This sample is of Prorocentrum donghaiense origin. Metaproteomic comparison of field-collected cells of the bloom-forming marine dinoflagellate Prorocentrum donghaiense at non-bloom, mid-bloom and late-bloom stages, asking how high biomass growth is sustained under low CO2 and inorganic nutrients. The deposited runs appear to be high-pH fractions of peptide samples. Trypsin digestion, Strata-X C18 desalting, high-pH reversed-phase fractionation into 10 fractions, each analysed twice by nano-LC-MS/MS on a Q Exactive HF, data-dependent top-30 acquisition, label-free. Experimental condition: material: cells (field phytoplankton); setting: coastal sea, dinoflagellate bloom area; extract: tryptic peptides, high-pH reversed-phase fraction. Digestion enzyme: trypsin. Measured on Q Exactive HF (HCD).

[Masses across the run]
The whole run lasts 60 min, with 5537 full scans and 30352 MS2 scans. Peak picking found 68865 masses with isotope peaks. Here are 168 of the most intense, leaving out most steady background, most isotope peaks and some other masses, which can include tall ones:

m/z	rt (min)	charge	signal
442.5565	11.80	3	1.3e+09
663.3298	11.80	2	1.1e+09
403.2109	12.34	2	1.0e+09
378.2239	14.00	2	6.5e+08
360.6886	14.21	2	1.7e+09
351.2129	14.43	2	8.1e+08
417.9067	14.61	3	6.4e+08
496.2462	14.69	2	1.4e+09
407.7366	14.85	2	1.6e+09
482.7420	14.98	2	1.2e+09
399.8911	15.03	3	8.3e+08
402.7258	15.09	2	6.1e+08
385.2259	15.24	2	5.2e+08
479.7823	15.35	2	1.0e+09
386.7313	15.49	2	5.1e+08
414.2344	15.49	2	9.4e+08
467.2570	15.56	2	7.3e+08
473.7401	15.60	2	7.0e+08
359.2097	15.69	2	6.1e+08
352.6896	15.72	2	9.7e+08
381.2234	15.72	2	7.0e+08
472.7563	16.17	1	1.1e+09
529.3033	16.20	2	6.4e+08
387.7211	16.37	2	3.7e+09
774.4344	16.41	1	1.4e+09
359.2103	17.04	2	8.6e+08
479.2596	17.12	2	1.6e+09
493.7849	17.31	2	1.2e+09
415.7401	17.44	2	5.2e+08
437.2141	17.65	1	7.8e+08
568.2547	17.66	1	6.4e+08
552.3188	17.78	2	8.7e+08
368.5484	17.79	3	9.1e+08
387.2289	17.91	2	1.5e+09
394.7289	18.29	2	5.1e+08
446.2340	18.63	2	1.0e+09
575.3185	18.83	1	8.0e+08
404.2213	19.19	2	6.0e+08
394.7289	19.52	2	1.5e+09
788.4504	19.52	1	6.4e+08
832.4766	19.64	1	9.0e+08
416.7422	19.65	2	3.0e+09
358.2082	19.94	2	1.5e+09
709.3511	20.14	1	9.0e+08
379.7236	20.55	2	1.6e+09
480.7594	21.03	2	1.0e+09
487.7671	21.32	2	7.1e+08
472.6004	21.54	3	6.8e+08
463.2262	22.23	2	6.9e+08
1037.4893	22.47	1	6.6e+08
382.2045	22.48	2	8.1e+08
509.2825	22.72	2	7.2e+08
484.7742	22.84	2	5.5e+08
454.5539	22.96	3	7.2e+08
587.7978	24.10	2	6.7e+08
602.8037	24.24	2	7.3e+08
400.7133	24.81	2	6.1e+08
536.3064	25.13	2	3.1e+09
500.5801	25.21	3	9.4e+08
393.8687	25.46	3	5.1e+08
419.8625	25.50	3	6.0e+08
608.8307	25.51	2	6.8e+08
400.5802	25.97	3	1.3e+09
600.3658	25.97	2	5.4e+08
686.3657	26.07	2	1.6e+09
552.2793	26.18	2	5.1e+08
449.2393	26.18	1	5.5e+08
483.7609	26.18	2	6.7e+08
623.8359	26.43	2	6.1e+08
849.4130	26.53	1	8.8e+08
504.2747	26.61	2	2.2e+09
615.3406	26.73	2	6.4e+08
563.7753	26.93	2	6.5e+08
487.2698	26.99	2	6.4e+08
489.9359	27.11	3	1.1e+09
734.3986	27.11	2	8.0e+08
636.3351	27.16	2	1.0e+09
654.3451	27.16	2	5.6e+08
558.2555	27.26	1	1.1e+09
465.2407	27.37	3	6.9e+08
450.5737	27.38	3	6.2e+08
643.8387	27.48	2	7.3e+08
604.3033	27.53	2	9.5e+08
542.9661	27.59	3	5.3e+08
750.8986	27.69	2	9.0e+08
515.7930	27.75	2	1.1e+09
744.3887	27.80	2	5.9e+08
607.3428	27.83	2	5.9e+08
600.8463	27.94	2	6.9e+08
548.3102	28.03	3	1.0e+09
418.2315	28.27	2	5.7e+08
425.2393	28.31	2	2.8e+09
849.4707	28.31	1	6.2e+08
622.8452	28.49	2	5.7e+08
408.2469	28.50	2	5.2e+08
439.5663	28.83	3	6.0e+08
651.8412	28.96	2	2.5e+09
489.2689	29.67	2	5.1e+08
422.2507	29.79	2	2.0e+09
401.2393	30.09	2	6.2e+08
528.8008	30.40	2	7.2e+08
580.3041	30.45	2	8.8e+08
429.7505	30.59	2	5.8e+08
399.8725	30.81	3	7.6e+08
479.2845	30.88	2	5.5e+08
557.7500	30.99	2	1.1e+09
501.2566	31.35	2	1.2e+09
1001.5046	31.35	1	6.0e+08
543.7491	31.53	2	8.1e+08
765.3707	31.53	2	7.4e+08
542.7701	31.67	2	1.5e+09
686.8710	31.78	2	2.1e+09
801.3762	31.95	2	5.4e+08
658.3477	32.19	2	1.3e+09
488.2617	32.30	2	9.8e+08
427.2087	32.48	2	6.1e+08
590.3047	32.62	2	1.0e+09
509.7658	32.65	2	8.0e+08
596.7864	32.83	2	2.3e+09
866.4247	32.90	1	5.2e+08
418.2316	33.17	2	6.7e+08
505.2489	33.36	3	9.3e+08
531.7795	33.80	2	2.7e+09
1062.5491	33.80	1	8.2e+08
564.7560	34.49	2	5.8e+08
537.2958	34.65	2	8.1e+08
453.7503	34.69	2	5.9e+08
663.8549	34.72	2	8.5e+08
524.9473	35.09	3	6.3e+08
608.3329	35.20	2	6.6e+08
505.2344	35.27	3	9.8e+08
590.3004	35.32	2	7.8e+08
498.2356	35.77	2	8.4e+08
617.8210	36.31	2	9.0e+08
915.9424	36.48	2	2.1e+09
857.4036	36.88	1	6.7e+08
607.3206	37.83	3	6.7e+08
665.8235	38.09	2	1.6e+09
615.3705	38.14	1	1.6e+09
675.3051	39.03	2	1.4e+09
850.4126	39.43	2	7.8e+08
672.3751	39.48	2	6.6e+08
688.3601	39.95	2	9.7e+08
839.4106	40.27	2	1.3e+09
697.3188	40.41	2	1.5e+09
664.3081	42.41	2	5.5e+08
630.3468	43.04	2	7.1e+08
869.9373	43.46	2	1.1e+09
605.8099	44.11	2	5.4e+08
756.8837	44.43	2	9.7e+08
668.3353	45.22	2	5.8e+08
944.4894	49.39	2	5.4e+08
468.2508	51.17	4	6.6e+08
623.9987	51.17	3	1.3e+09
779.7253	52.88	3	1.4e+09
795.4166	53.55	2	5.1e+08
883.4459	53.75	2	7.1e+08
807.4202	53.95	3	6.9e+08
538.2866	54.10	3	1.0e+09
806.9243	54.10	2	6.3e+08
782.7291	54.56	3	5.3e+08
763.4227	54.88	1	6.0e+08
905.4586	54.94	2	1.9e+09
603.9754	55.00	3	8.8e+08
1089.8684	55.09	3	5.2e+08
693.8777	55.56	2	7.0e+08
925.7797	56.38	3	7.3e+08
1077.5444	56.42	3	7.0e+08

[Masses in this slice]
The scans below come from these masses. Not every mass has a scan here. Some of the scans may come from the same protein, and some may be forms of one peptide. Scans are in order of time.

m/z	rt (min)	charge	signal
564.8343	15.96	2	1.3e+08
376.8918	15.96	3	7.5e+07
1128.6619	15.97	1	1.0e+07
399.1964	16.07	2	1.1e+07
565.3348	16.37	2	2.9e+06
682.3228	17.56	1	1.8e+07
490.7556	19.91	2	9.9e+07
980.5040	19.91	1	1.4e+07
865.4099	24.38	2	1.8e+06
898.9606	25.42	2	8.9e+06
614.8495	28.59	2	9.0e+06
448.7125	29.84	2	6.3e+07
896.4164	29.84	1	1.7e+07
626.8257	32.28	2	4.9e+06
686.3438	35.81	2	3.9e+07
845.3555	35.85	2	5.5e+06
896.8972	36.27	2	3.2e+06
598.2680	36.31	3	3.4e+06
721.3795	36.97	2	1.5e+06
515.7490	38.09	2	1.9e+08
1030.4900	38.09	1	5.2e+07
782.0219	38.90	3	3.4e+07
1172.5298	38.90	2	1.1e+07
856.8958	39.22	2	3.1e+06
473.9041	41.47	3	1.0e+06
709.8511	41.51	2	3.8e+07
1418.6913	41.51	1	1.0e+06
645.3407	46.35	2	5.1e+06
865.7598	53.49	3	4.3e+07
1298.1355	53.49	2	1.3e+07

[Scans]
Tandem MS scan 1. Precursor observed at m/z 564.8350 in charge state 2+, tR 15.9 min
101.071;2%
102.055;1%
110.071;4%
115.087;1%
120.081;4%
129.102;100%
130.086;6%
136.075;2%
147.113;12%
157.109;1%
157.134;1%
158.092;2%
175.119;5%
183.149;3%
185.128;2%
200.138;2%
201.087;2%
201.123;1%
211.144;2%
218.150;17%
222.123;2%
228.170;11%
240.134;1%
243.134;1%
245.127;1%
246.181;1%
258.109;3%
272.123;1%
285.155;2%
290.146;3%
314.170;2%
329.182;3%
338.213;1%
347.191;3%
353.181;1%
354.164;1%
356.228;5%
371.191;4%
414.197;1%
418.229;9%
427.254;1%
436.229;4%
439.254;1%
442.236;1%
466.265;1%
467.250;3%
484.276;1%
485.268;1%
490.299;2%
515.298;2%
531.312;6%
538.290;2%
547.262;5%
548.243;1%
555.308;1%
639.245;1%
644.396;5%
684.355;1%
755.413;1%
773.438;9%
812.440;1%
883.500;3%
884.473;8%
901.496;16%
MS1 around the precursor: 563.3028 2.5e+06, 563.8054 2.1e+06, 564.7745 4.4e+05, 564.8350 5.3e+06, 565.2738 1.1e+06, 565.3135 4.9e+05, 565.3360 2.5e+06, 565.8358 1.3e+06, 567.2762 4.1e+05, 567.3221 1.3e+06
Fragment assignments: y(1) +K (147.11) | y(2) +A (218.15) | y(3) +E (347.19) | y(4) +A (418.23) | y(5) +I (531.31) | y(6) +I (644.40) | y(7) +E (773.44) | y(8) +Q (901.50) | y(9)++ +K (515.30) | b(2) +VK (228.17) | b(3) +Q (356.23) | b(4) +E (485.27) | y(1)-H2O (129.10) | y(1)-NH3 (130.09) | y(2)-H2O (200.14) | y(2)-NH3 (201.12) | y(3)-H2O (329.18) | y(8)-NH3 (884.47) | b(2)-NH3 (211.14) | internal AEA (272.12) | internal IAE (314.17) | internal QEI-H2O (353.18) | internal QEI (371.19) | internal EIIA (427.25) | internal QEII (484.28) | Imm-Q (101.07) | Imm-E (102.06)
Interpretation: VKQEIIAEAK
Reliability: 0.99
Runners-up: none

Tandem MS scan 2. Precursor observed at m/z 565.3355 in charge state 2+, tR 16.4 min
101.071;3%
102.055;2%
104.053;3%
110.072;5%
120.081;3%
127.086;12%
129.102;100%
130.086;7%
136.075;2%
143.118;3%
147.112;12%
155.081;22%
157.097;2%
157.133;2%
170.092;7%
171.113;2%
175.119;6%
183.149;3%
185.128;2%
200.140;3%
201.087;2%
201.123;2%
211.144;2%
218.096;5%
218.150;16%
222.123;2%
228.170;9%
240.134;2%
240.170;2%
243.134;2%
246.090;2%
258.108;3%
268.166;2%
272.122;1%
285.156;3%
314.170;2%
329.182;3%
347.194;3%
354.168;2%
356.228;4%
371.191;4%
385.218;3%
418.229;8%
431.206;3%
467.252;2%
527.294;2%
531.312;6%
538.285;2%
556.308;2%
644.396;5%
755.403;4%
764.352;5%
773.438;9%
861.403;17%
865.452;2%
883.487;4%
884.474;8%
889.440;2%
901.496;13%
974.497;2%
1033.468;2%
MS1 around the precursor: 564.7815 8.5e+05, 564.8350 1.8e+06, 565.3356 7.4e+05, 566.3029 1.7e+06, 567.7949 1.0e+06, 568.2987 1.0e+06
Fragment assignments: y(1) +K (147.11) | y(2) +A (218.15) | y(3) +E (347.19) | y(4) +A (418.23) | y(5) +I (531.31) | y(6) +I (644.40) | y(7) +E (773.44) | y(8) +Q (901.50) | b(2) +VK (228.17) | b(3) +Q (356.23) | y(1)-H2O (129.10) | y(1)-NH3 (130.09) | y(2)-H2O (200.14) | y(2)-NH3 (201.12) | y(3)-H2O (329.18) | y(8)-H2O (883.49) | y(8)-NH3 (884.47) | b(2)-NH3 (211.14) | internal AEA (272.12) | internal IAE (314.17) | internal QEI (371.19) | Imm-Q (101.07) | Imm-E (102.06)
Interpretation: VKQEIIAEAK as its M+1 isotope
Reliability: 0.99
Runners-up: none

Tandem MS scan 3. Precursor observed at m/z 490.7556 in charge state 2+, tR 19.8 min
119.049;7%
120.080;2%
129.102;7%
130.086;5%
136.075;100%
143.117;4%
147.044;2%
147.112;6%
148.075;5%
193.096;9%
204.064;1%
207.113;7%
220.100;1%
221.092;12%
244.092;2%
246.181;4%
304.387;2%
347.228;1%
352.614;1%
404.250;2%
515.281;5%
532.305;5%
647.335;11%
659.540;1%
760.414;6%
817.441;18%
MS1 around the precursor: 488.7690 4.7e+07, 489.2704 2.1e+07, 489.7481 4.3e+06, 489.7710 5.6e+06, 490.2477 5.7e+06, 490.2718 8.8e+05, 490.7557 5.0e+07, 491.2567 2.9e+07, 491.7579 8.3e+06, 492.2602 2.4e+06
Fragment assignments: y(1) +K (147.11) | y(2) +V (246.18) | y(3) +T (347.23) | y(4) +G (404.25) | y(5) +Q (532.31) | y(6) +D (647.34) | y(7) +I (760.41) | y(8) +G (817.44) | b(2) +YG (221.09) | y(1)-H2O (129.10) | y(1)-NH3 (130.09) | y(5)-NH3 (515.28) | a(2) (193.10) | internal DQ (244.09) | Imm-Y (136.08)
Interpretation: YGIDQGTVK
Reliability: 0.99
Runners-up: none

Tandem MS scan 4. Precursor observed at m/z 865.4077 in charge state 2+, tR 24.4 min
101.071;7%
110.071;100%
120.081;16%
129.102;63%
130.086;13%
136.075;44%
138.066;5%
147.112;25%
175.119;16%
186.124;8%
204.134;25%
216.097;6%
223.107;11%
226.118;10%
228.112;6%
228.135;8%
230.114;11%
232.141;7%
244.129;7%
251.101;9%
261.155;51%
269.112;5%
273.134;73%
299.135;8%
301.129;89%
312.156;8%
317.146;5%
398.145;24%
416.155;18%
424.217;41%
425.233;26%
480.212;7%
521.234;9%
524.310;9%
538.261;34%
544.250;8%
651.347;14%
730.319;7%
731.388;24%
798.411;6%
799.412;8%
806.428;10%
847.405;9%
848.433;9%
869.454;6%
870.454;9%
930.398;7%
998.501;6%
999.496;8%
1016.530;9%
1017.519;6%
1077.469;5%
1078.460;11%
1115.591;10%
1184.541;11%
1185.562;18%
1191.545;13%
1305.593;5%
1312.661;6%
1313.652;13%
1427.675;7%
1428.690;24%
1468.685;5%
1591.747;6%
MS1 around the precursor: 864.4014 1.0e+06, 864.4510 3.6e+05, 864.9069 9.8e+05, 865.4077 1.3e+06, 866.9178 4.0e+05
Fragment assignments: y(1) +K (147.11) | y(2) +G (204.13) | y(3) +G (261.16) | y(4) +Y (424.22) | y(5) +N (538.26) | y(6) +I (651.35) | y(7) +F (798.41) | y(8) +A (869.45) | y(9) +E (998.50) | y(12) +KGE (1312.66) | y(13) +D (1427.68) | b(2) +HY (301.13) | b(3) +D (416.16) | b(4) +K (544.25) | b(6) +GE (730.32) | b(8) +EA (930.40) | b(9) +F (1077.47) | y(1)-H2O (129.10) | y(1)-NH3 (130.09) | y(2)-H2O (186.12) | y(3)-NH3 (244.13) | y(5)-NH3 (521.23) | b(3)-H2O (398.15) | a(2) (273.13) | internal IN (228.14) | Imm-H (110.07) | Imm-F (120.08) | Imm-Y (136.08) | y(7) isotope (799.41) | y(8) isotope (870.45) | y(9) isotope (999.50) | y(13) isotope (1428.69)
Interpretation: HYDKGEEAFINYGGK as its M+2 isotope
Reliability: 0.99
Runners-up: none

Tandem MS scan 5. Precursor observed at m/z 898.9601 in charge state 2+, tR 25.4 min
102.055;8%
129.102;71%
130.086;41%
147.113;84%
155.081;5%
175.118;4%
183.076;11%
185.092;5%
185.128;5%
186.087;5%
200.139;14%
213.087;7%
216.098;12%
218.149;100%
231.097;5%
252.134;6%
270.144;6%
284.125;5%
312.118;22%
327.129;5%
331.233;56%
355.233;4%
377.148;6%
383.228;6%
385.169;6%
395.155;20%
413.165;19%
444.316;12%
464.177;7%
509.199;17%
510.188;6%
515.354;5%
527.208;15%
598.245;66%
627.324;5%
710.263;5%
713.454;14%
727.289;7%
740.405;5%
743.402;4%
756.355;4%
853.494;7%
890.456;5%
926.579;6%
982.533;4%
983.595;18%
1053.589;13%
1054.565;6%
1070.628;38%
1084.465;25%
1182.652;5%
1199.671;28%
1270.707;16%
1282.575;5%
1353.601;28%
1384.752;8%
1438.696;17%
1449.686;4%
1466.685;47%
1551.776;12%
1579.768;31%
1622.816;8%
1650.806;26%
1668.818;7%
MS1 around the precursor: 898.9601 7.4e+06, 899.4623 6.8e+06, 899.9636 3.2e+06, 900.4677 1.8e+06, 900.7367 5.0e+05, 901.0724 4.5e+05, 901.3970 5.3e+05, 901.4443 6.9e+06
Fragment assignments: y(1) +K (147.11) | y(2) +A (218.15) | y(3) +L (331.23) | y(4) +I (444.32) | y(5) +A (515.35) | y(7) +PT (713.45) | y(9) +GR (926.58) | y(10) +G (983.60) | y(11) +S (1070.63) | y(12) +E (1199.67) | y(13) +A (1270.71) | y(14) +N (1384.75) | y(15)++ +T (743.40) | b(2) +[Gln->pyro-Glu]-QA (183.08) | b(3) +E (312.12) | b(4) +T (413.17) | b(5) +N (527.21) | b(6) +A (598.25) | b(7) +E (727.29) | b(11) (1084.47) | b(14) +PTA (1353.60) | b(15) +I (1466.69) | b(16) +L (1579.77) | b(17) +A (1650.81) | y(1)-H2O (129.10) | y(1)-NH3 (130.09) | y(2)-H2O (200.14) | y(12)-NH3 (1182.65) | b(4)-H2O (395.16) | b(5)-H2O (509.20) | b(7)-NH3 (710.26) | a(2) (155.08) | a(3) (284.13) | a(4) (385.17) | a(15) (1438.70) | a(16) (1551.78) | a(17) (1622.82) | internal AI (185.13) | internal NA (186.09) | internal ET-H2O (213.09) | internal TN (216.10) | internal ET (231.10) | internal PTA-H2O (252.13) | internal PTA (270.14) | internal PTAI (383.23) | Imm-E (102.06)
Interpretation: [Gln->pyro-Glu]-QAETNAESGGRPTAILAK
Reliability: 0.99
Runners-up: none

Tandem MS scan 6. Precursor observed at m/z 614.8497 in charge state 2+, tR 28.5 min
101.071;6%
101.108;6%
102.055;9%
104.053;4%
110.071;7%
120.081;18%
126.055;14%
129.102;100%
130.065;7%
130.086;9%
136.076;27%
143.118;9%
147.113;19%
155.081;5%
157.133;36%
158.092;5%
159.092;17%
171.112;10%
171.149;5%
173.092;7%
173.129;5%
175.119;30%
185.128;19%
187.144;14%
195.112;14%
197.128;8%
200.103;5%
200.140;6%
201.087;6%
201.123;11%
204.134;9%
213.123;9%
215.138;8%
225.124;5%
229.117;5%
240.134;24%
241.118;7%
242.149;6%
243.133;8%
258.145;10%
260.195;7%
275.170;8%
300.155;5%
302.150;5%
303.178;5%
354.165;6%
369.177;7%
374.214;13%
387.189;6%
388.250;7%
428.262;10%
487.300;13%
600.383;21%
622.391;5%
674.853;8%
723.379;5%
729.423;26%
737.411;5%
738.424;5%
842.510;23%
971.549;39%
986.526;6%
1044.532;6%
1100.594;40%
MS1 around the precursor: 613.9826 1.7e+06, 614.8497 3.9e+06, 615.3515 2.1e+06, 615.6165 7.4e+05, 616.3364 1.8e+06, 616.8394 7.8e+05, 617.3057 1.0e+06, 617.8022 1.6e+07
Fragment assignments: y(1) +R (175.12) | y(2) +Q (303.18) | y(3) +A (374.21) | y(4) +L (487.30) | y(5) +L (600.38) | y(6) +E (729.42) | y(7) +L (842.51) | y(8) +E (971.55) | y(9) +E (1100.59) | b(2) +KE (258.15) | b(3) +E (387.19) | y(1)-NH3 (158.09) | b(2)-H2O (240.13) | b(2)-NH3 (241.12) | b(3)-H2O (369.18) | a(1) (101.11) | Imm-Q (101.07) | Imm-E (102.06)
Interpretation: KEELELLAQR
Reliability: 0.99
Runners-up: none

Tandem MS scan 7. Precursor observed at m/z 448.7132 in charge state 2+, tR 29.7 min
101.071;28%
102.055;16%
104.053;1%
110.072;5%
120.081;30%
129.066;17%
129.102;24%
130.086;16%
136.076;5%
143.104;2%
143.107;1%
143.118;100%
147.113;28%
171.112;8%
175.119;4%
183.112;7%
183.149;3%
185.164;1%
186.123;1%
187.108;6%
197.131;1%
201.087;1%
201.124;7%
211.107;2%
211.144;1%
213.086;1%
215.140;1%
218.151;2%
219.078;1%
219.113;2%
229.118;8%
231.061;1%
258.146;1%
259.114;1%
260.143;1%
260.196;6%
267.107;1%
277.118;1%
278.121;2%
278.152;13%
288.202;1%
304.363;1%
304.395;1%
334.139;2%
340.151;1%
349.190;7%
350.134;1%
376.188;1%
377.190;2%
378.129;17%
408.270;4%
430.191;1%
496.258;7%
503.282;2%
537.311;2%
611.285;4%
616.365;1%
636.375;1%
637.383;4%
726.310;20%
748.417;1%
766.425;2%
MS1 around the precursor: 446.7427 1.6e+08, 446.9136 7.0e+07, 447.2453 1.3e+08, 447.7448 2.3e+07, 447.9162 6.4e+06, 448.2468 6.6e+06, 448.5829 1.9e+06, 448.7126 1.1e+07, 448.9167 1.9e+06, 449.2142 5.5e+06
Fragment assignments: y(1) +K (147.11) | y(2) +M (278.15) | y(3) +A (349.19) | y(4) +F (496.26) | y(5) +D (611.29) | y(6) +D (726.31) | b(2) +GI (171.11) | y(1)-H2O (129.10) | y(1)-NH3 (130.09) | y(2)-H2O (260.14) | a(2) (143.12) | a(3) (258.15) | internal ID-CO (201.12) | internal FA (219.11) | internal ID (229.12) | internal DD (231.06) | internal DFA (334.14) | internal DDF (378.13) | Imm-M (104.05) | Imm-F (120.08)
Interpretation: GIDDFAMK
Reliability: 0.95
Runners-up: none

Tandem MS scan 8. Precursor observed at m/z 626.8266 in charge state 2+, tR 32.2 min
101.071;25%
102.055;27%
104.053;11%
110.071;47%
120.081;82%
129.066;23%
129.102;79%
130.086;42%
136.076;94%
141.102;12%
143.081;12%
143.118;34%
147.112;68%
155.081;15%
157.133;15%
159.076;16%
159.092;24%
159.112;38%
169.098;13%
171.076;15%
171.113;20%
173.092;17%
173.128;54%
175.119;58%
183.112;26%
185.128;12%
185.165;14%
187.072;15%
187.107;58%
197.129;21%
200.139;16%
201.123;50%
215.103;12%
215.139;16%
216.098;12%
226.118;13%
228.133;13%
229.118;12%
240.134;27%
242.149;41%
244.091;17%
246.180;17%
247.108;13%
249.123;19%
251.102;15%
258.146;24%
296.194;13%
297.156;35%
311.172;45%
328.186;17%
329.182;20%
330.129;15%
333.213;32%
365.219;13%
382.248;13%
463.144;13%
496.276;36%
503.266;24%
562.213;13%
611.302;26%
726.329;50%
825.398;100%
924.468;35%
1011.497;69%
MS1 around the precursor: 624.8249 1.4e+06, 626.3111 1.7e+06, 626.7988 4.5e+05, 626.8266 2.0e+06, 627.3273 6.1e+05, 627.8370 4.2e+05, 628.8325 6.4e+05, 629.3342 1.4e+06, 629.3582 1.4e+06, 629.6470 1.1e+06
Fragment assignments: y(1) +K (147.11) | y(2) +V (246.18) | y(3) +S (333.21) | y(4) +Y (496.28) | y(5) +D (611.30) | y(6) +D (726.33) | y(7) +V (825.40) | y(8) +V (924.47) | y(9) +S (1011.50) | b(2) +AG (129.07) | b(3) +L (242.15) | b(4) +S (329.18) | y(1)-H2O (129.10) | y(1)-NH3 (130.09) | b(4)-H2O (311.17) | a(2) (101.07) | internal GLS-H2O (240.13) | internal GLS (258.15) | internal VDD (330.13) | Imm-Y (136.08)
Interpretation: AGLSVVDDYSVK
Reliability: 0.99
Runners-up: none

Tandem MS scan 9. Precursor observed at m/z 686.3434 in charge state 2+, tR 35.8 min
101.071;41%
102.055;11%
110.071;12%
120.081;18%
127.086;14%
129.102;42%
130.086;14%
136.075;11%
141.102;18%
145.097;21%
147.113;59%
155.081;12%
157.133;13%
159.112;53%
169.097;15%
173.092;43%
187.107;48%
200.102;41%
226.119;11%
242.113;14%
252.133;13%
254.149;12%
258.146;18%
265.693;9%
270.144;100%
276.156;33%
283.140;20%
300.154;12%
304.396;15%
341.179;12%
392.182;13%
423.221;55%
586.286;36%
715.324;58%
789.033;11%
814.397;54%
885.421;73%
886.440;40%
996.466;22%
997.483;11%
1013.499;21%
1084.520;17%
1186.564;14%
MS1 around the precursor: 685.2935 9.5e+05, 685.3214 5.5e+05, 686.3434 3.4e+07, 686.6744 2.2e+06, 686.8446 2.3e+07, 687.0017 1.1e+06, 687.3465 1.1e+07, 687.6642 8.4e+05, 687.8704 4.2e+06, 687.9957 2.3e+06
Fragment assignments: y(1) +K (147.11) | y(2) +E (276.16) | y(3) +F (423.22) | y(4) +Y (586.29) | y(5) +E (715.32) | y(6) +V (814.40) | y(7) +A (885.42) | y(8) +Q (1013.50) | y(9) +A (1084.52) | b(2) +VS (187.11) | y(1)-H2O (129.10) | y(1)-NH3 (130.09) | y(2)-H2O (258.15) | y(8)-NH3 (996.47) | b(2)-H2O (169.10) | b(3)-H2O (270.14) | b(4)-H2O (341.18) | a(2) (159.11) | internal TA-CO (145.10) | internal TA-H2O (155.08) | internal TA (173.09) | internal AQ (200.10) | internal AVE (300.15) | internal VEY (392.18) | Imm-Q (101.07) | Imm-E (102.06) | Imm-F (120.08) | Imm-Y (136.08)
Interpretation: VSTAQAVEYFEK
Reliability: 0.99
Runners-up: none

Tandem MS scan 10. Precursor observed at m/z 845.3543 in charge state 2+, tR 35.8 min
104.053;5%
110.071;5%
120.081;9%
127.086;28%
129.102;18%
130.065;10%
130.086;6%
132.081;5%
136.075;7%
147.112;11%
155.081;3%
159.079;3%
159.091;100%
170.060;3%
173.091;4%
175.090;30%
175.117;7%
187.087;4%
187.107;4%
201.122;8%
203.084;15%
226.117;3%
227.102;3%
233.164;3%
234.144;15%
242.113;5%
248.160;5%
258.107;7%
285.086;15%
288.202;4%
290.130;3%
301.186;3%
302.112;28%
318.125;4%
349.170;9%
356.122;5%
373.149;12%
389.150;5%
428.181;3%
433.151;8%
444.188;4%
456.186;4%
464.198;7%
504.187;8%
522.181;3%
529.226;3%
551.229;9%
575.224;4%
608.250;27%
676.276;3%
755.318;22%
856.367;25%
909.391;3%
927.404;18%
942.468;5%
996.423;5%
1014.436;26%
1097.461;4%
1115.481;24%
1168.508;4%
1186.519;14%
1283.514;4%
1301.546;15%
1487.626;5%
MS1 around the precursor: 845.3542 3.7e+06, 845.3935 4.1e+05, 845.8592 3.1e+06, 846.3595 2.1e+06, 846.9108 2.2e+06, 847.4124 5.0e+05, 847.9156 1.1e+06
Fragment assignments: y(1) +K (147.11) | y(2) +S (234.14) | y(3) +D (349.17) | y(4) +D (464.20) | y(5) +S (551.23) | y(6) +G (608.25) | y(7) +F (755.32) | y(8) +T (856.37) | y(9) +A (927.40) | y(10) +S (1014.44) | y(11) +T (1115.48) | y(12) +A (1186.52) | y(13) +D (1301.55) | y(14) +W (1487.63) | b(2) +AM (203.08) | b(4) +WD (504.19) | b(5) +A (575.22) | b(6) +T (676.28) | y(1)-H2O (129.10) | y(1)-NH3 (130.09) | y(9)-H2O (909.39) | y(10)-H2O (996.42) | y(12)-H2O (1168.51) | a(2) (175.09) | internal AT-H2O (155.08) | internal AT (173.09) | internal MW-CO (290.13) | internal WD (302.11) | internal MW (318.13) | internal WDA (373.15) | internal MWD (433.15) | Imm-M (104.05) | Imm-F (120.08) | Imm-W (159.09)
Interpretation: AMWDATSATFGSDDSK
Reliability: 0.99
Runners-up: none

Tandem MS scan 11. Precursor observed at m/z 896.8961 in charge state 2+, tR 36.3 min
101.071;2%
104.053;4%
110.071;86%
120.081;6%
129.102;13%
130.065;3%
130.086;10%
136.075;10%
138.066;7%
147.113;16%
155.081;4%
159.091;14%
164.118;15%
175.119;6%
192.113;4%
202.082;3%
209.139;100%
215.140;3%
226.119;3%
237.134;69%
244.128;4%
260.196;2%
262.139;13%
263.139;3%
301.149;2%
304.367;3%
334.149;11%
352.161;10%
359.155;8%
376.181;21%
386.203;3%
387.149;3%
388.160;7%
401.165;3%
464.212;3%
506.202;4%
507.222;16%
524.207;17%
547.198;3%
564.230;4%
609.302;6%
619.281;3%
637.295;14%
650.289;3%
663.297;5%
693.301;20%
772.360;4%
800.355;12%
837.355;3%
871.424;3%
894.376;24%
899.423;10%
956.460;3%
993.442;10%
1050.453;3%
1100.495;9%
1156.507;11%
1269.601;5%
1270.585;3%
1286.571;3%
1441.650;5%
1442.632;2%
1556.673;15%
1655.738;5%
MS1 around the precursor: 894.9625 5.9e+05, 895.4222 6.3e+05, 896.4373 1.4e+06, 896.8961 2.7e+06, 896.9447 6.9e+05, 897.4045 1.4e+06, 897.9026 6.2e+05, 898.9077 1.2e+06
Fragment assignments: none made
Interpretation: no reliable match

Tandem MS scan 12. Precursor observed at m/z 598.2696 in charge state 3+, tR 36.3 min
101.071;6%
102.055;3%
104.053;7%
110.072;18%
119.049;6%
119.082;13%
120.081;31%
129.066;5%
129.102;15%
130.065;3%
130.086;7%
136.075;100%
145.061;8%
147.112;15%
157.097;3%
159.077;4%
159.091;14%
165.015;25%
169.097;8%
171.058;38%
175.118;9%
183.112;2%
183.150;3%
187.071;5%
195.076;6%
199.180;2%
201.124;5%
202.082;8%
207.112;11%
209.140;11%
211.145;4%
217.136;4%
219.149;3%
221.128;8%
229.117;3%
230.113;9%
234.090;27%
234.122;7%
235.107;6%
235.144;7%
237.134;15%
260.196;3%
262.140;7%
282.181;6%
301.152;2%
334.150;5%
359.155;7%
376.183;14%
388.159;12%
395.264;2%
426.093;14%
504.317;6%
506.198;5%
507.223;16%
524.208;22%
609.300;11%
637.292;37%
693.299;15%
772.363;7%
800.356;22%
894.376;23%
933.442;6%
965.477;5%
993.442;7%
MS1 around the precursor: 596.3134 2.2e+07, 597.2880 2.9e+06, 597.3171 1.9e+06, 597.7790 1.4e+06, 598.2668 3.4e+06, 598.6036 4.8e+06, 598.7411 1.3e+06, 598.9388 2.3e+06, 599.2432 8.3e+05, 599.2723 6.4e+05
Fragment assignments: none made
Interpretation: no confident match

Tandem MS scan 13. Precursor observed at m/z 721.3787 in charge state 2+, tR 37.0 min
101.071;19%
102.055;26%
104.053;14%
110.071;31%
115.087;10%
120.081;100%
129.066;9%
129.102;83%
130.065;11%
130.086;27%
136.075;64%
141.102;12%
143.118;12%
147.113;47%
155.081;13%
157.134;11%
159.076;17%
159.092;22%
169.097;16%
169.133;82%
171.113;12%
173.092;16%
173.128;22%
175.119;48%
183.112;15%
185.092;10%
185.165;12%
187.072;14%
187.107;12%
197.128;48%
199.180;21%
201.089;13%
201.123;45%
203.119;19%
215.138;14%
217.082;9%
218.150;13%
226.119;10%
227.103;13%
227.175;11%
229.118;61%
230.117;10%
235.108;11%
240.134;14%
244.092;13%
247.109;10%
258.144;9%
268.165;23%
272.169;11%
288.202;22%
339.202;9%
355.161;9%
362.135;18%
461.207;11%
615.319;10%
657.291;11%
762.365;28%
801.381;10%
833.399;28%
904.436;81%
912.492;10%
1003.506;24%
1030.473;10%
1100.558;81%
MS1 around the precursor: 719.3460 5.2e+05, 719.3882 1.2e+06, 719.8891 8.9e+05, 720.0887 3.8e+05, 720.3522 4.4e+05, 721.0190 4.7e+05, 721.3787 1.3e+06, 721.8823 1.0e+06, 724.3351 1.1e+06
Fragment assignments: y(1) +R (175.12) | y(2) +L (288.20) | y(6) (762.37) | y(7) +A (833.40) | y(8) +A (904.44) | y(9) +V (1003.51) | y(10) +P (1100.56) | b(2) +ID (229.12) | a(2) (201.12) | internal PVA (268.17) | internal PVAA (339.20) | Imm-E (102.06)
Interpretation: IDIPVAASEEELR
Reliability: 0.98
Runners-up: none

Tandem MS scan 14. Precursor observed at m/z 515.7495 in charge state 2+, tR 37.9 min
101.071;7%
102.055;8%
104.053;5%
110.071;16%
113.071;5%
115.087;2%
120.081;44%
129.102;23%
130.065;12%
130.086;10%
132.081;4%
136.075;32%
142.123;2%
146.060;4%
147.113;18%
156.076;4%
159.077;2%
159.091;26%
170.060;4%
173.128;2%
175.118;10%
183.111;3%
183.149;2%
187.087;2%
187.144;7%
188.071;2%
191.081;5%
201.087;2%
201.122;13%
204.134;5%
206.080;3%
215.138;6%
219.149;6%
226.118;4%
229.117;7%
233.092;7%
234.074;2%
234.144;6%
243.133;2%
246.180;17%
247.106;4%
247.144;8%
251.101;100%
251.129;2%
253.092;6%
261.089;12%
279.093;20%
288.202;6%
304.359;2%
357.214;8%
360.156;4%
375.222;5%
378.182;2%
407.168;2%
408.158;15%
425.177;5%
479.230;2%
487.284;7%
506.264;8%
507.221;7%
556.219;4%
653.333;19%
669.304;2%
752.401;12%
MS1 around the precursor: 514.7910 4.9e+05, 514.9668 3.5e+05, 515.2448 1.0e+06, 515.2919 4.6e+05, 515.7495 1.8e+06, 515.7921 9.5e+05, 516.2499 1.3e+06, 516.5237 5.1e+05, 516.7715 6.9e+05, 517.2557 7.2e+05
Fragment assignments: y(1) +K (147.11) | y(2) +V (246.18) | y(3) +E (375.22) | y(4) +M (506.26) | y(5) +F (653.33) | y(6) +V (752.40) | y(1)-H2O (129.10) | y(1)-NH3 (130.09) | y(3)-H2O (357.21) | b(2)-H2O (261.09) | b(3)-H2O (360.16) | b(4)-H2O (507.22) | a(2) (251.10) | internal EV-CO (201.12) | internal VF-CO (219.15) | internal EV (229.12) | internal VF (247.14) | internal VFM (378.18) | internal FME (408.16) | Imm-E (102.06) | Imm-M (104.05) | Imm-F (120.08) | Imm-Y (136.08)
Interpretation: DYVFMEVK
Reliability: 0.98
Runners-up: none

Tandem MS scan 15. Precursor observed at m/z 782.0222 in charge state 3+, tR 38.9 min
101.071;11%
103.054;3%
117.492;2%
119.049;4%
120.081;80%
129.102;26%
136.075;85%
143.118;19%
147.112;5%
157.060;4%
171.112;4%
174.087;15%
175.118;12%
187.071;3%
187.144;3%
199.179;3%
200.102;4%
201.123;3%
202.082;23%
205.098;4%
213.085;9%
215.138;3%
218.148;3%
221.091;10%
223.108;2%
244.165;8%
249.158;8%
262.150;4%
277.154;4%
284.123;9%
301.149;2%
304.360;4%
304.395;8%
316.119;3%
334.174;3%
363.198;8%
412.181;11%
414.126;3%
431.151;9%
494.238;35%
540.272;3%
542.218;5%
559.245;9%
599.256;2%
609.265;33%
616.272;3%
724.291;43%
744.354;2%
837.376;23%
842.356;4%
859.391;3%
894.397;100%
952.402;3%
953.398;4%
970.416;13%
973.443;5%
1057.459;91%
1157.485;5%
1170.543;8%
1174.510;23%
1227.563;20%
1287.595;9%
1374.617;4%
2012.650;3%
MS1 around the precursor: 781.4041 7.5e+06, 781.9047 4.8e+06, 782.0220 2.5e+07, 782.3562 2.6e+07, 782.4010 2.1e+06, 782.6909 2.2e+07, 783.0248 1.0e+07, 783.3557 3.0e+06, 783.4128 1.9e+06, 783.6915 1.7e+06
Fragment assignments: y(1) +R (175.12) | y(4) +M[Oxidation]AT (494.24) | y(5) +D (609.27) | y(6) +D (724.29) | y(7) +I (837.38) | y(8) +G (894.40) | y(9) +Y (1057.46) | y(10) +I (1170.54) | y(11) +G (1227.56) | b(2) +NS (202.08) | b(4) +ND (431.15) | b(5) +K (559.25) | b(8) +PDA (842.36) | b(9) +Q (970.42) | b(11) +FG (1174.51) | b(12) +I (1287.60) | b(4)-NH3 (414.13) | b(5)-NH3 (542.22) | b(9)-H2O (952.40) | b(9)-NH3 (953.40) | b(11)-NH3 (1157.49) | b(16)-H2O++ (859.39) | a(2) (174.09) | internal GI-CO (143.12) | internal GI (171.11) | internal DA (187.07) | internal AQ (200.10) | internal FG (205.10) | internal PD (213.09) | internal YG (221.09) | internal IY-CO (249.16) | internal IY (277.15) | internal PDA (284.12) | internal GIY (334.17) | internal PDAQ (412.18) | internal PDAQFG (616.27) | Imm-Q (101.07) | Imm-F (120.08) | Imm-Y (136.08)
Interpretation: NSNDKPDAQFGIYGIDDM[Oxidation]ATR
Reliability: 0.99
Runners-up: none

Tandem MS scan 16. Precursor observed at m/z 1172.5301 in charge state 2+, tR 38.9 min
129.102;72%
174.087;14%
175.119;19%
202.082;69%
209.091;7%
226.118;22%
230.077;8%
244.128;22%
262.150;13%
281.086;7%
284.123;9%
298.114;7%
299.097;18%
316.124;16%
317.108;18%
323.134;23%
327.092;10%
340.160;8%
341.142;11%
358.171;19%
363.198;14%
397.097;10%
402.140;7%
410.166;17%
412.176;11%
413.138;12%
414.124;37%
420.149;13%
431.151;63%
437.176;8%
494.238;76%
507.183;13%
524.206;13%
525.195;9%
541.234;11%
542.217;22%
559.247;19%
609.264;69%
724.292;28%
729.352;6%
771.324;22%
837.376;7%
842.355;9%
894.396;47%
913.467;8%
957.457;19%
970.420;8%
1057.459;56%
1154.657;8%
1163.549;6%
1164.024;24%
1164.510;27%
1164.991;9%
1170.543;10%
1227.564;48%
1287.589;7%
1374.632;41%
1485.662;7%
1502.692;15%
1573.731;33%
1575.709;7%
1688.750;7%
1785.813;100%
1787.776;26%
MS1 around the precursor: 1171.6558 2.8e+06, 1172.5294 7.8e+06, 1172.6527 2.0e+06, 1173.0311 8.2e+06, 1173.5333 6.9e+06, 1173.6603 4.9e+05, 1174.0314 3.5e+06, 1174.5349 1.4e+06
The same neutral mass as scan 15, at another charge and at about the same time. Recurring here: scan 15's y(4), y(5), y(6), y(7), y(8), y(9), y(10) and y(11).
Fragment assignments: y(1) +R (175.12) | y(4) +M[Oxidation]AT (494.24) | y(5) +D (609.26) | y(6) +D (724.29) | y(7) +I (837.38) | y(8) +G (894.40) | y(9) +Y (1057.46) | y(10) +I (1170.54) | y(11) +G (1227.56) | y(12) +F (1374.63) | y(13) +Q (1502.69) | y(14) +A (1573.73) | y(15) +D (1688.75) | y(16) +P (1785.81) | y(17)++ +K (957.46) | b(2) +NS (202.08) | b(3) +N (316.12) | b(4) +D (431.15) | b(5) +K (559.25) | b(7) +PD (771.32) | b(8) +A (842.36) | b(9) +Q (970.42) | b(12) +FGI (1287.59) | y(13)-NH3 (1485.66) | b(3)-H2O (298.11) | b(3)-NH3 (299.10) | b(4)-H2O (413.14) | b(4)-NH3 (414.12) | b(5)-H2O (541.23) | b(5)-NH3 (542.22) | a(2) (174.09) | internal ND (230.08) | internal DK (244.13) | internal PDA (284.12) | internal SND (317.11) | internal NDK (358.17)
Interpretation: NSNDKPDAQFGIYGIDDM[Oxidation]ATR
Reliability: 0.99
Runners-up: none

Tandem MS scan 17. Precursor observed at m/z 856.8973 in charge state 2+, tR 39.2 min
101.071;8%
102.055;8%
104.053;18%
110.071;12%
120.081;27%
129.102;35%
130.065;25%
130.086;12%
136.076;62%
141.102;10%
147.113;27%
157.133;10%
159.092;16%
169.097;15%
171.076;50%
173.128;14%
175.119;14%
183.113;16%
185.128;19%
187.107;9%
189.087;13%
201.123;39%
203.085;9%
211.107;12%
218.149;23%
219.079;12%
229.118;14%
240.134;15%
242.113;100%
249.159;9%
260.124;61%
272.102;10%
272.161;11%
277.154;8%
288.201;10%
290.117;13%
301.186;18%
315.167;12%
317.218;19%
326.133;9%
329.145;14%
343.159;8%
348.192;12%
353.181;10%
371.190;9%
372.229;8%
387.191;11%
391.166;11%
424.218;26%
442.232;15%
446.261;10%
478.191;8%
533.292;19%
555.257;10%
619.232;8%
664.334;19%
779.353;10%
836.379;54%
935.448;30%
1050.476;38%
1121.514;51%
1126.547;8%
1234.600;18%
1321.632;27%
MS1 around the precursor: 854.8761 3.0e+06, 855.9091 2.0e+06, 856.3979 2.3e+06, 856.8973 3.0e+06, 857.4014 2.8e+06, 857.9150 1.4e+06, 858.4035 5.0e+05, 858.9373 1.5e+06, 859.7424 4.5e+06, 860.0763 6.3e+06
Fragment assignments: y(1) +K (147.11) | y(2) +A (218.15) | y(3) +V (317.22) | y(4) +E (446.26) | y(5) +S (533.29) | y(6) +M (664.33) | y(7) +D (779.35) | y(8) +G (836.38) | y(9) +V (935.45) | y(10) +D (1050.48) | y(11) +A (1121.51) | y(12) +L (1234.60) | y(13) +S (1321.63) | b(2) +ST (189.09) | b(3) +A (260.12) | b(4) +M (391.17) | b(5) +S (478.19) | y(1)-H2O (129.10) | y(1)-NH3 (130.09) | y(2)-NH3 (201.12) | b(2)-H2O (171.08) | b(3)-H2O (242.11) | internal LA-CO (157.13) | internal LA (185.13) | internal AM (203.09) | internal EV-H2O (211.11) | internal MS (219.08) | internal EV (229.12) | internal SLA (272.16) | internal AMS (290.12) | internal ADVG (343.16) | Imm-E (102.06) | Imm-M (104.05)
Interpretation: STAMSLADVGDMSEVAK as its M+1 isotope
Reliability: 0.99
Runners-up: none

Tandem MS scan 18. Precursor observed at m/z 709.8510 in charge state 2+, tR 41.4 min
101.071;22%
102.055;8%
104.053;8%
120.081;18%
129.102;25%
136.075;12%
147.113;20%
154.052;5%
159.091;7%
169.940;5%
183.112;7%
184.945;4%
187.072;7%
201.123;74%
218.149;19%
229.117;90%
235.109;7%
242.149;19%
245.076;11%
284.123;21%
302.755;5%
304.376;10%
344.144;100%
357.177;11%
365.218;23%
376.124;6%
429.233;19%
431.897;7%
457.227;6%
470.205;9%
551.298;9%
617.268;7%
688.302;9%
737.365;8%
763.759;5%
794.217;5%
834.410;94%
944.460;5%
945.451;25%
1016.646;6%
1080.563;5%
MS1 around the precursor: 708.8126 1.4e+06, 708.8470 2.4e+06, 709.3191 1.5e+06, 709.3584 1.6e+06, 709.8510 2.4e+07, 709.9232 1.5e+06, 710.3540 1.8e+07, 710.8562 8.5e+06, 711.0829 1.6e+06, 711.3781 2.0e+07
Fragment assignments: y(1) +K (147.11) | y(2) +A (218.15) | y(3) +F (365.22) | y(4) +W (551.30) | y(6) +GE (737.37) | y(7) +P (834.41) | b(2) +VE (229.12) | b(3) +D (344.14) | b(4) +L (457.23) | y(1)-H2O (129.10) | y(8)-H2O (944.46) | y(8)-NH3 (945.45) | a(2) (201.12) | a(4) (429.23) | internal GE (187.07) | internal LQ (242.15) | internal ED (245.08) | internal PGE (284.12) | internal DLQ (357.18) | internal PGEW (470.21) | internal PGEWF (617.27) | Imm-Q (101.07) | Imm-E (102.06) | Imm-F (120.08) | Imm-W (159.09)
Interpretation: VEDLQPGEWFAK
Reliability: 0.99
Runners-up: none

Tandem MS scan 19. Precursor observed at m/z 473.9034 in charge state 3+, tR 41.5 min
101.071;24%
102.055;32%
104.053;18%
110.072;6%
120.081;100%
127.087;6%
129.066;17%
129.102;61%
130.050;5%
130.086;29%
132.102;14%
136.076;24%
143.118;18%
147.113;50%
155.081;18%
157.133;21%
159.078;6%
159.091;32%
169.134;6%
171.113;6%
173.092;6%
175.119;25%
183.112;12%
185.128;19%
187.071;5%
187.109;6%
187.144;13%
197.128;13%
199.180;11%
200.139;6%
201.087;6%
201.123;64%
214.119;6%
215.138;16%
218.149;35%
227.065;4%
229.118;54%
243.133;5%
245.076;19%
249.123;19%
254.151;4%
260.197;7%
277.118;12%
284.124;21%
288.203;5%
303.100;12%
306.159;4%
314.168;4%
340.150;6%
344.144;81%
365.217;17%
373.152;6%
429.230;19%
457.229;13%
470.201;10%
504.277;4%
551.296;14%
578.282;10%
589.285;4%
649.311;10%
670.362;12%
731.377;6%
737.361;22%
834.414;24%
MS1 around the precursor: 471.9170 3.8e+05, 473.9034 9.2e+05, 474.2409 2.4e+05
Fragment assignments: y(1) +K (147.11) | y(2) +A (218.15) | y(3) +F (365.22) | y(3)++ (183.11) | y(4) +W (551.30) | y(6) +GE (737.36) | y(7) +P (834.41) | b(2) +VE (229.12) | b(3) +D (344.14) | b(4) +L (457.23) | y(1)-H2O (129.10) | y(1)-NH3 (130.09) | y(2)-H2O (200.14) | a(2) (201.12) | internal PG-CO (127.09) | internal PG (155.08) | internal GE-CO (159.08) | internal GE (187.07) | internal ED-H2O (227.07) | internal ED (245.08) | internal PGE (284.12) | internal GEW (373.15) | internal PGEW (470.20) | Imm-Q (101.07) | Imm-E (102.06) | Imm-F (120.08) | Imm-W (159.09)
Interpretation: VEDLQPGEWFAK as its M+1 isotope
Reliability: 0.99
Runners-up: none

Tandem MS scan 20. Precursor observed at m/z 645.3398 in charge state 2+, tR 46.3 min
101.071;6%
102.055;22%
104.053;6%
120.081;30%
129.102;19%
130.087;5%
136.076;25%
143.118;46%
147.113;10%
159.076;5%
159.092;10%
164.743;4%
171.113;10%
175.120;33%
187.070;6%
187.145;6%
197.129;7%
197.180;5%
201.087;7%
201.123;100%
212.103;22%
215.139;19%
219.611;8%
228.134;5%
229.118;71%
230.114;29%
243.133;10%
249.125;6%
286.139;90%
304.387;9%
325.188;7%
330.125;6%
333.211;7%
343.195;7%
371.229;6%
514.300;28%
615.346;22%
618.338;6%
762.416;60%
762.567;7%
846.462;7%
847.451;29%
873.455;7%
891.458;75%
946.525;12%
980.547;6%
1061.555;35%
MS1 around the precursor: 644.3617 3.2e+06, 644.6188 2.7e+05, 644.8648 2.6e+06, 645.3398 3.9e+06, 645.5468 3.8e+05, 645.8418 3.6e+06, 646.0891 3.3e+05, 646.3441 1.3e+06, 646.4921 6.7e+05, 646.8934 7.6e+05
Fragment assignments: y(1) +R (175.12) | y(4) +PLE (514.30) | y(5) +T (615.35) | y(6) +F (762.42) | y(7) +E (891.46) | y(9) +GI (1061.56) | b(2) +DL (229.12) | b(3) +G (286.14) | y(7)-H2O (873.46) | a(2) (201.12) | internal LG-CO (143.12) | internal LG (171.11) | internal IE-CO (215.14) | internal IE (243.13) | internal FT (249.13) | Imm-E (102.06) | Imm-F (120.08)
Interpretation: DLGIEFTPLER
Reliability: 0.98
Runners-up: none

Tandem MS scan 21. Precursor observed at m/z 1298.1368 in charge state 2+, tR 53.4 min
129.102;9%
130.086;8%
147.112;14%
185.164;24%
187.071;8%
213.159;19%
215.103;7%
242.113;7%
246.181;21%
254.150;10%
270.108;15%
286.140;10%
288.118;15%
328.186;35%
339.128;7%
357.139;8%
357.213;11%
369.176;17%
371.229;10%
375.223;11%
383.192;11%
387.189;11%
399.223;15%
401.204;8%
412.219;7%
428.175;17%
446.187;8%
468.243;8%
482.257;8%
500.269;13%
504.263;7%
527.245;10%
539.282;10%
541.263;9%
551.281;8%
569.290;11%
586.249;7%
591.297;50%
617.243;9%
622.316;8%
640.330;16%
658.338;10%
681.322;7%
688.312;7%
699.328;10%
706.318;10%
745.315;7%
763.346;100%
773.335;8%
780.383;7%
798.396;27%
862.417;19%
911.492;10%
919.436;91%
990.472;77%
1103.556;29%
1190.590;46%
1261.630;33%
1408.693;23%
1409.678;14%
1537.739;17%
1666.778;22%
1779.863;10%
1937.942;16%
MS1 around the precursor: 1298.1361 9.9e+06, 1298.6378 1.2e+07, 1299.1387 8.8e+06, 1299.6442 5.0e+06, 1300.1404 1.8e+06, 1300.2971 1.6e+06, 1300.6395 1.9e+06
Fragment assignments: y(1) +K (147.11) | y(2) +V (246.18) | y(3) +E (375.22) | y(4) +E (504.26) | y(5) +S (591.30) | y(6) +D (706.32) | y(7) +G (763.35) | y(8) +V (862.42) | y(9) +G (919.44) | y(10) +A (990.47) | y(11) +L (1103.56) | y(12) +S (1190.59) | y(13) +A (1261.63) | y(14) +F (1408.69) | y(15) +E (1537.74) | y(16) +E (1666.78) | y(17) +L (1779.86) | y(19) +GT (1937.94) | b(2) +IV (213.16) | b(3) +D (328.19) | b(4) +A (399.22) | b(5) +T (500.27) | b(7) +SA (658.34) | y(1)-H2O (129.10) | y(1)-NH3 (130.09) | y(3)-H2O (357.21) | y(6)-H2O (688.31) | y(13)-H2O++ (622.32) | b(5)-H2O (482.26) | b(6)-H2O (569.29) | b(7)-H2O (640.33) | b(9)-H2O (798.40) | a(2) (185.16) | a(4) (371.23) | internal DA (187.07) | internal VD (215.10) | internal DAT-H2O (270.11) | internal VDA (286.14) | internal DAT (288.12) | internal VDAT (387.19) | internal GTLE (401.20)
Interpretation: IVDATSAGTLEEFASLAGVGDSEEVK
Reliability: 0.99
Runners-up: none

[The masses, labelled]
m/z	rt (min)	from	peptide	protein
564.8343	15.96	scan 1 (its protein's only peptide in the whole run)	VKQEIIAEAK	Uncharacterized protein (A0ABN9SUT2) (rests on one peptide)
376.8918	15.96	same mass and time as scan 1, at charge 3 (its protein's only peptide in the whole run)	VKQEIIAEAK	Uncharacterized protein (A0ABN9SUT2) (rests on one peptide)
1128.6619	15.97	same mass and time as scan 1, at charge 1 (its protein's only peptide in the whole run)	VKQEIIAEAK	Uncharacterized protein (A0ABN9SUT2) (rests on one peptide)
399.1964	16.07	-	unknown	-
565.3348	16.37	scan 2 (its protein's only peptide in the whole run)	VKQEIIAEAK as its M+1 isotope	Uncharacterized protein (A0ABN9SUT2) (rests on one peptide)
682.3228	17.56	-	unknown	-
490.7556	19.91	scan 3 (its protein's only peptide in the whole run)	YGIDQGTVK	Cytochrome b5 heme-binding domain-containing protein (A0ABN9S3P8) (rests on one peptide)
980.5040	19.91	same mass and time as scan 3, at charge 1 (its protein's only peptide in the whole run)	YGIDQGTVK	Cytochrome b5 heme-binding domain-containing protein (A0ABN9S3P8) (rests on one peptide)
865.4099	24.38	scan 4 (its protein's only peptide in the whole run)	HYDKGEEAFINYGGK as its M+2 isotope	SET domain-containing protein (A0ABN9T911) (rests on one peptide)
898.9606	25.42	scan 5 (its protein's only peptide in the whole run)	[Gln->pyro-Glu]-QAETNAESGGRPTAILAK	EF-hand domain-containing protein (A0ABN9Q086) (rests on one peptide)
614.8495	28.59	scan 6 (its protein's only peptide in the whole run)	KEELELLAQR	RPN1 N-terminal domain-containing protein (A0ABN9PMC5) (rests on one peptide)
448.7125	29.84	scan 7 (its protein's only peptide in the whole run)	GIDDFAMK	T-complex protein 1 subunit alpha (A0ABN9V0R7) (rests on one peptide)
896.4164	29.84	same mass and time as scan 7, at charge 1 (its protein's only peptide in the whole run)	GIDDFAMK	T-complex protein 1 subunit alpha (A0ABN9V0R7) (rests on one peptide)
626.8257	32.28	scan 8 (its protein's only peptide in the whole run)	AGLSVVDDYSVK	NAD(P)(+)--arginine ADP-ribosyltransferase (A0ABN9UQP3) (rests on one peptide)
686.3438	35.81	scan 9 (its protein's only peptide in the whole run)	VSTAQAVEYFEK	Alpha-soluble NSF attachment protein (A0ABN9S4Z8) (rests on one peptide)
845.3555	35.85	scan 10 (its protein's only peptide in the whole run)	AMWDATSATFGSDDSK	Uncharacterized protein (A0ABN9Q589) (rests on one peptide)
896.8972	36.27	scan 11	unknown	-
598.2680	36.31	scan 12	unknown	-
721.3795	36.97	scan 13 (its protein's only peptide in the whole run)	IDIPVAASEEELR	Small COPII coat GTPase SAR1 (A0ABN9V3V9) (rests on one peptide)
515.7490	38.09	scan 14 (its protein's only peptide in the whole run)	DYVFMEVK	B30.2/SPRY domain-containing protein (A0ABN9SCY6) (rests on one peptide)
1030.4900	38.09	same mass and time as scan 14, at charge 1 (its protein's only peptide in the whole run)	DYVFMEVK	B30.2/SPRY domain-containing protein (A0ABN9SCY6) (rests on one peptide)
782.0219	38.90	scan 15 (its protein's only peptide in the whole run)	NSNDKPDAQFGIYGIDDM[Oxidation]ATR	Uncharacterized protein (A0ABN9XEY1) (rests on one peptide)
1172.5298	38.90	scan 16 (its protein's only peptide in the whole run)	NSNDKPDAQFGIYGIDDM[Oxidation]ATR	Uncharacterized protein (A0ABN9XEY1) (rests on one peptide)
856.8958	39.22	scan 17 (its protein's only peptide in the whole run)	STAMSLADVGDMSEVAK as its M+1 isotope	Ribosomal RNA methyltransferase SPB1-like C-terminal domain-containing protein (A0ABN9UIT6) (rests on one peptide)
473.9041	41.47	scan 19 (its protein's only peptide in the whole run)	VEDLQPGEWFAK as its M+1 isotope	Uncharacterized protein (A0ABN9QKR0) (rests on one peptide)
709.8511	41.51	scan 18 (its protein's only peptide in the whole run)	VEDLQPGEWFAK	Uncharacterized protein (A0ABN9QKR0) (rests on one peptide)
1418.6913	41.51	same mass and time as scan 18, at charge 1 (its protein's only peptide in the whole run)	VEDLQPGEWFAK	Uncharacterized protein (A0ABN9QKR0) (rests on one peptide)
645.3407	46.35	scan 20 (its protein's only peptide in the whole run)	DLGIEFTPLER	Uncharacterized protein (A0ABN9YB02) (rests on one peptide)
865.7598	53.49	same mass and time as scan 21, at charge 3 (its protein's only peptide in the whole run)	IVDATSAGTLEEFASLAGVGDSEEVK	Uncharacterized protein (A0ABN9QN77) (rests on one peptide)
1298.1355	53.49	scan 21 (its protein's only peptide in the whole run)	IVDATSAGTLEEFASLAGVGDSEEVK	Uncharacterized protein (A0ABN9QN77) (rests on one peptide)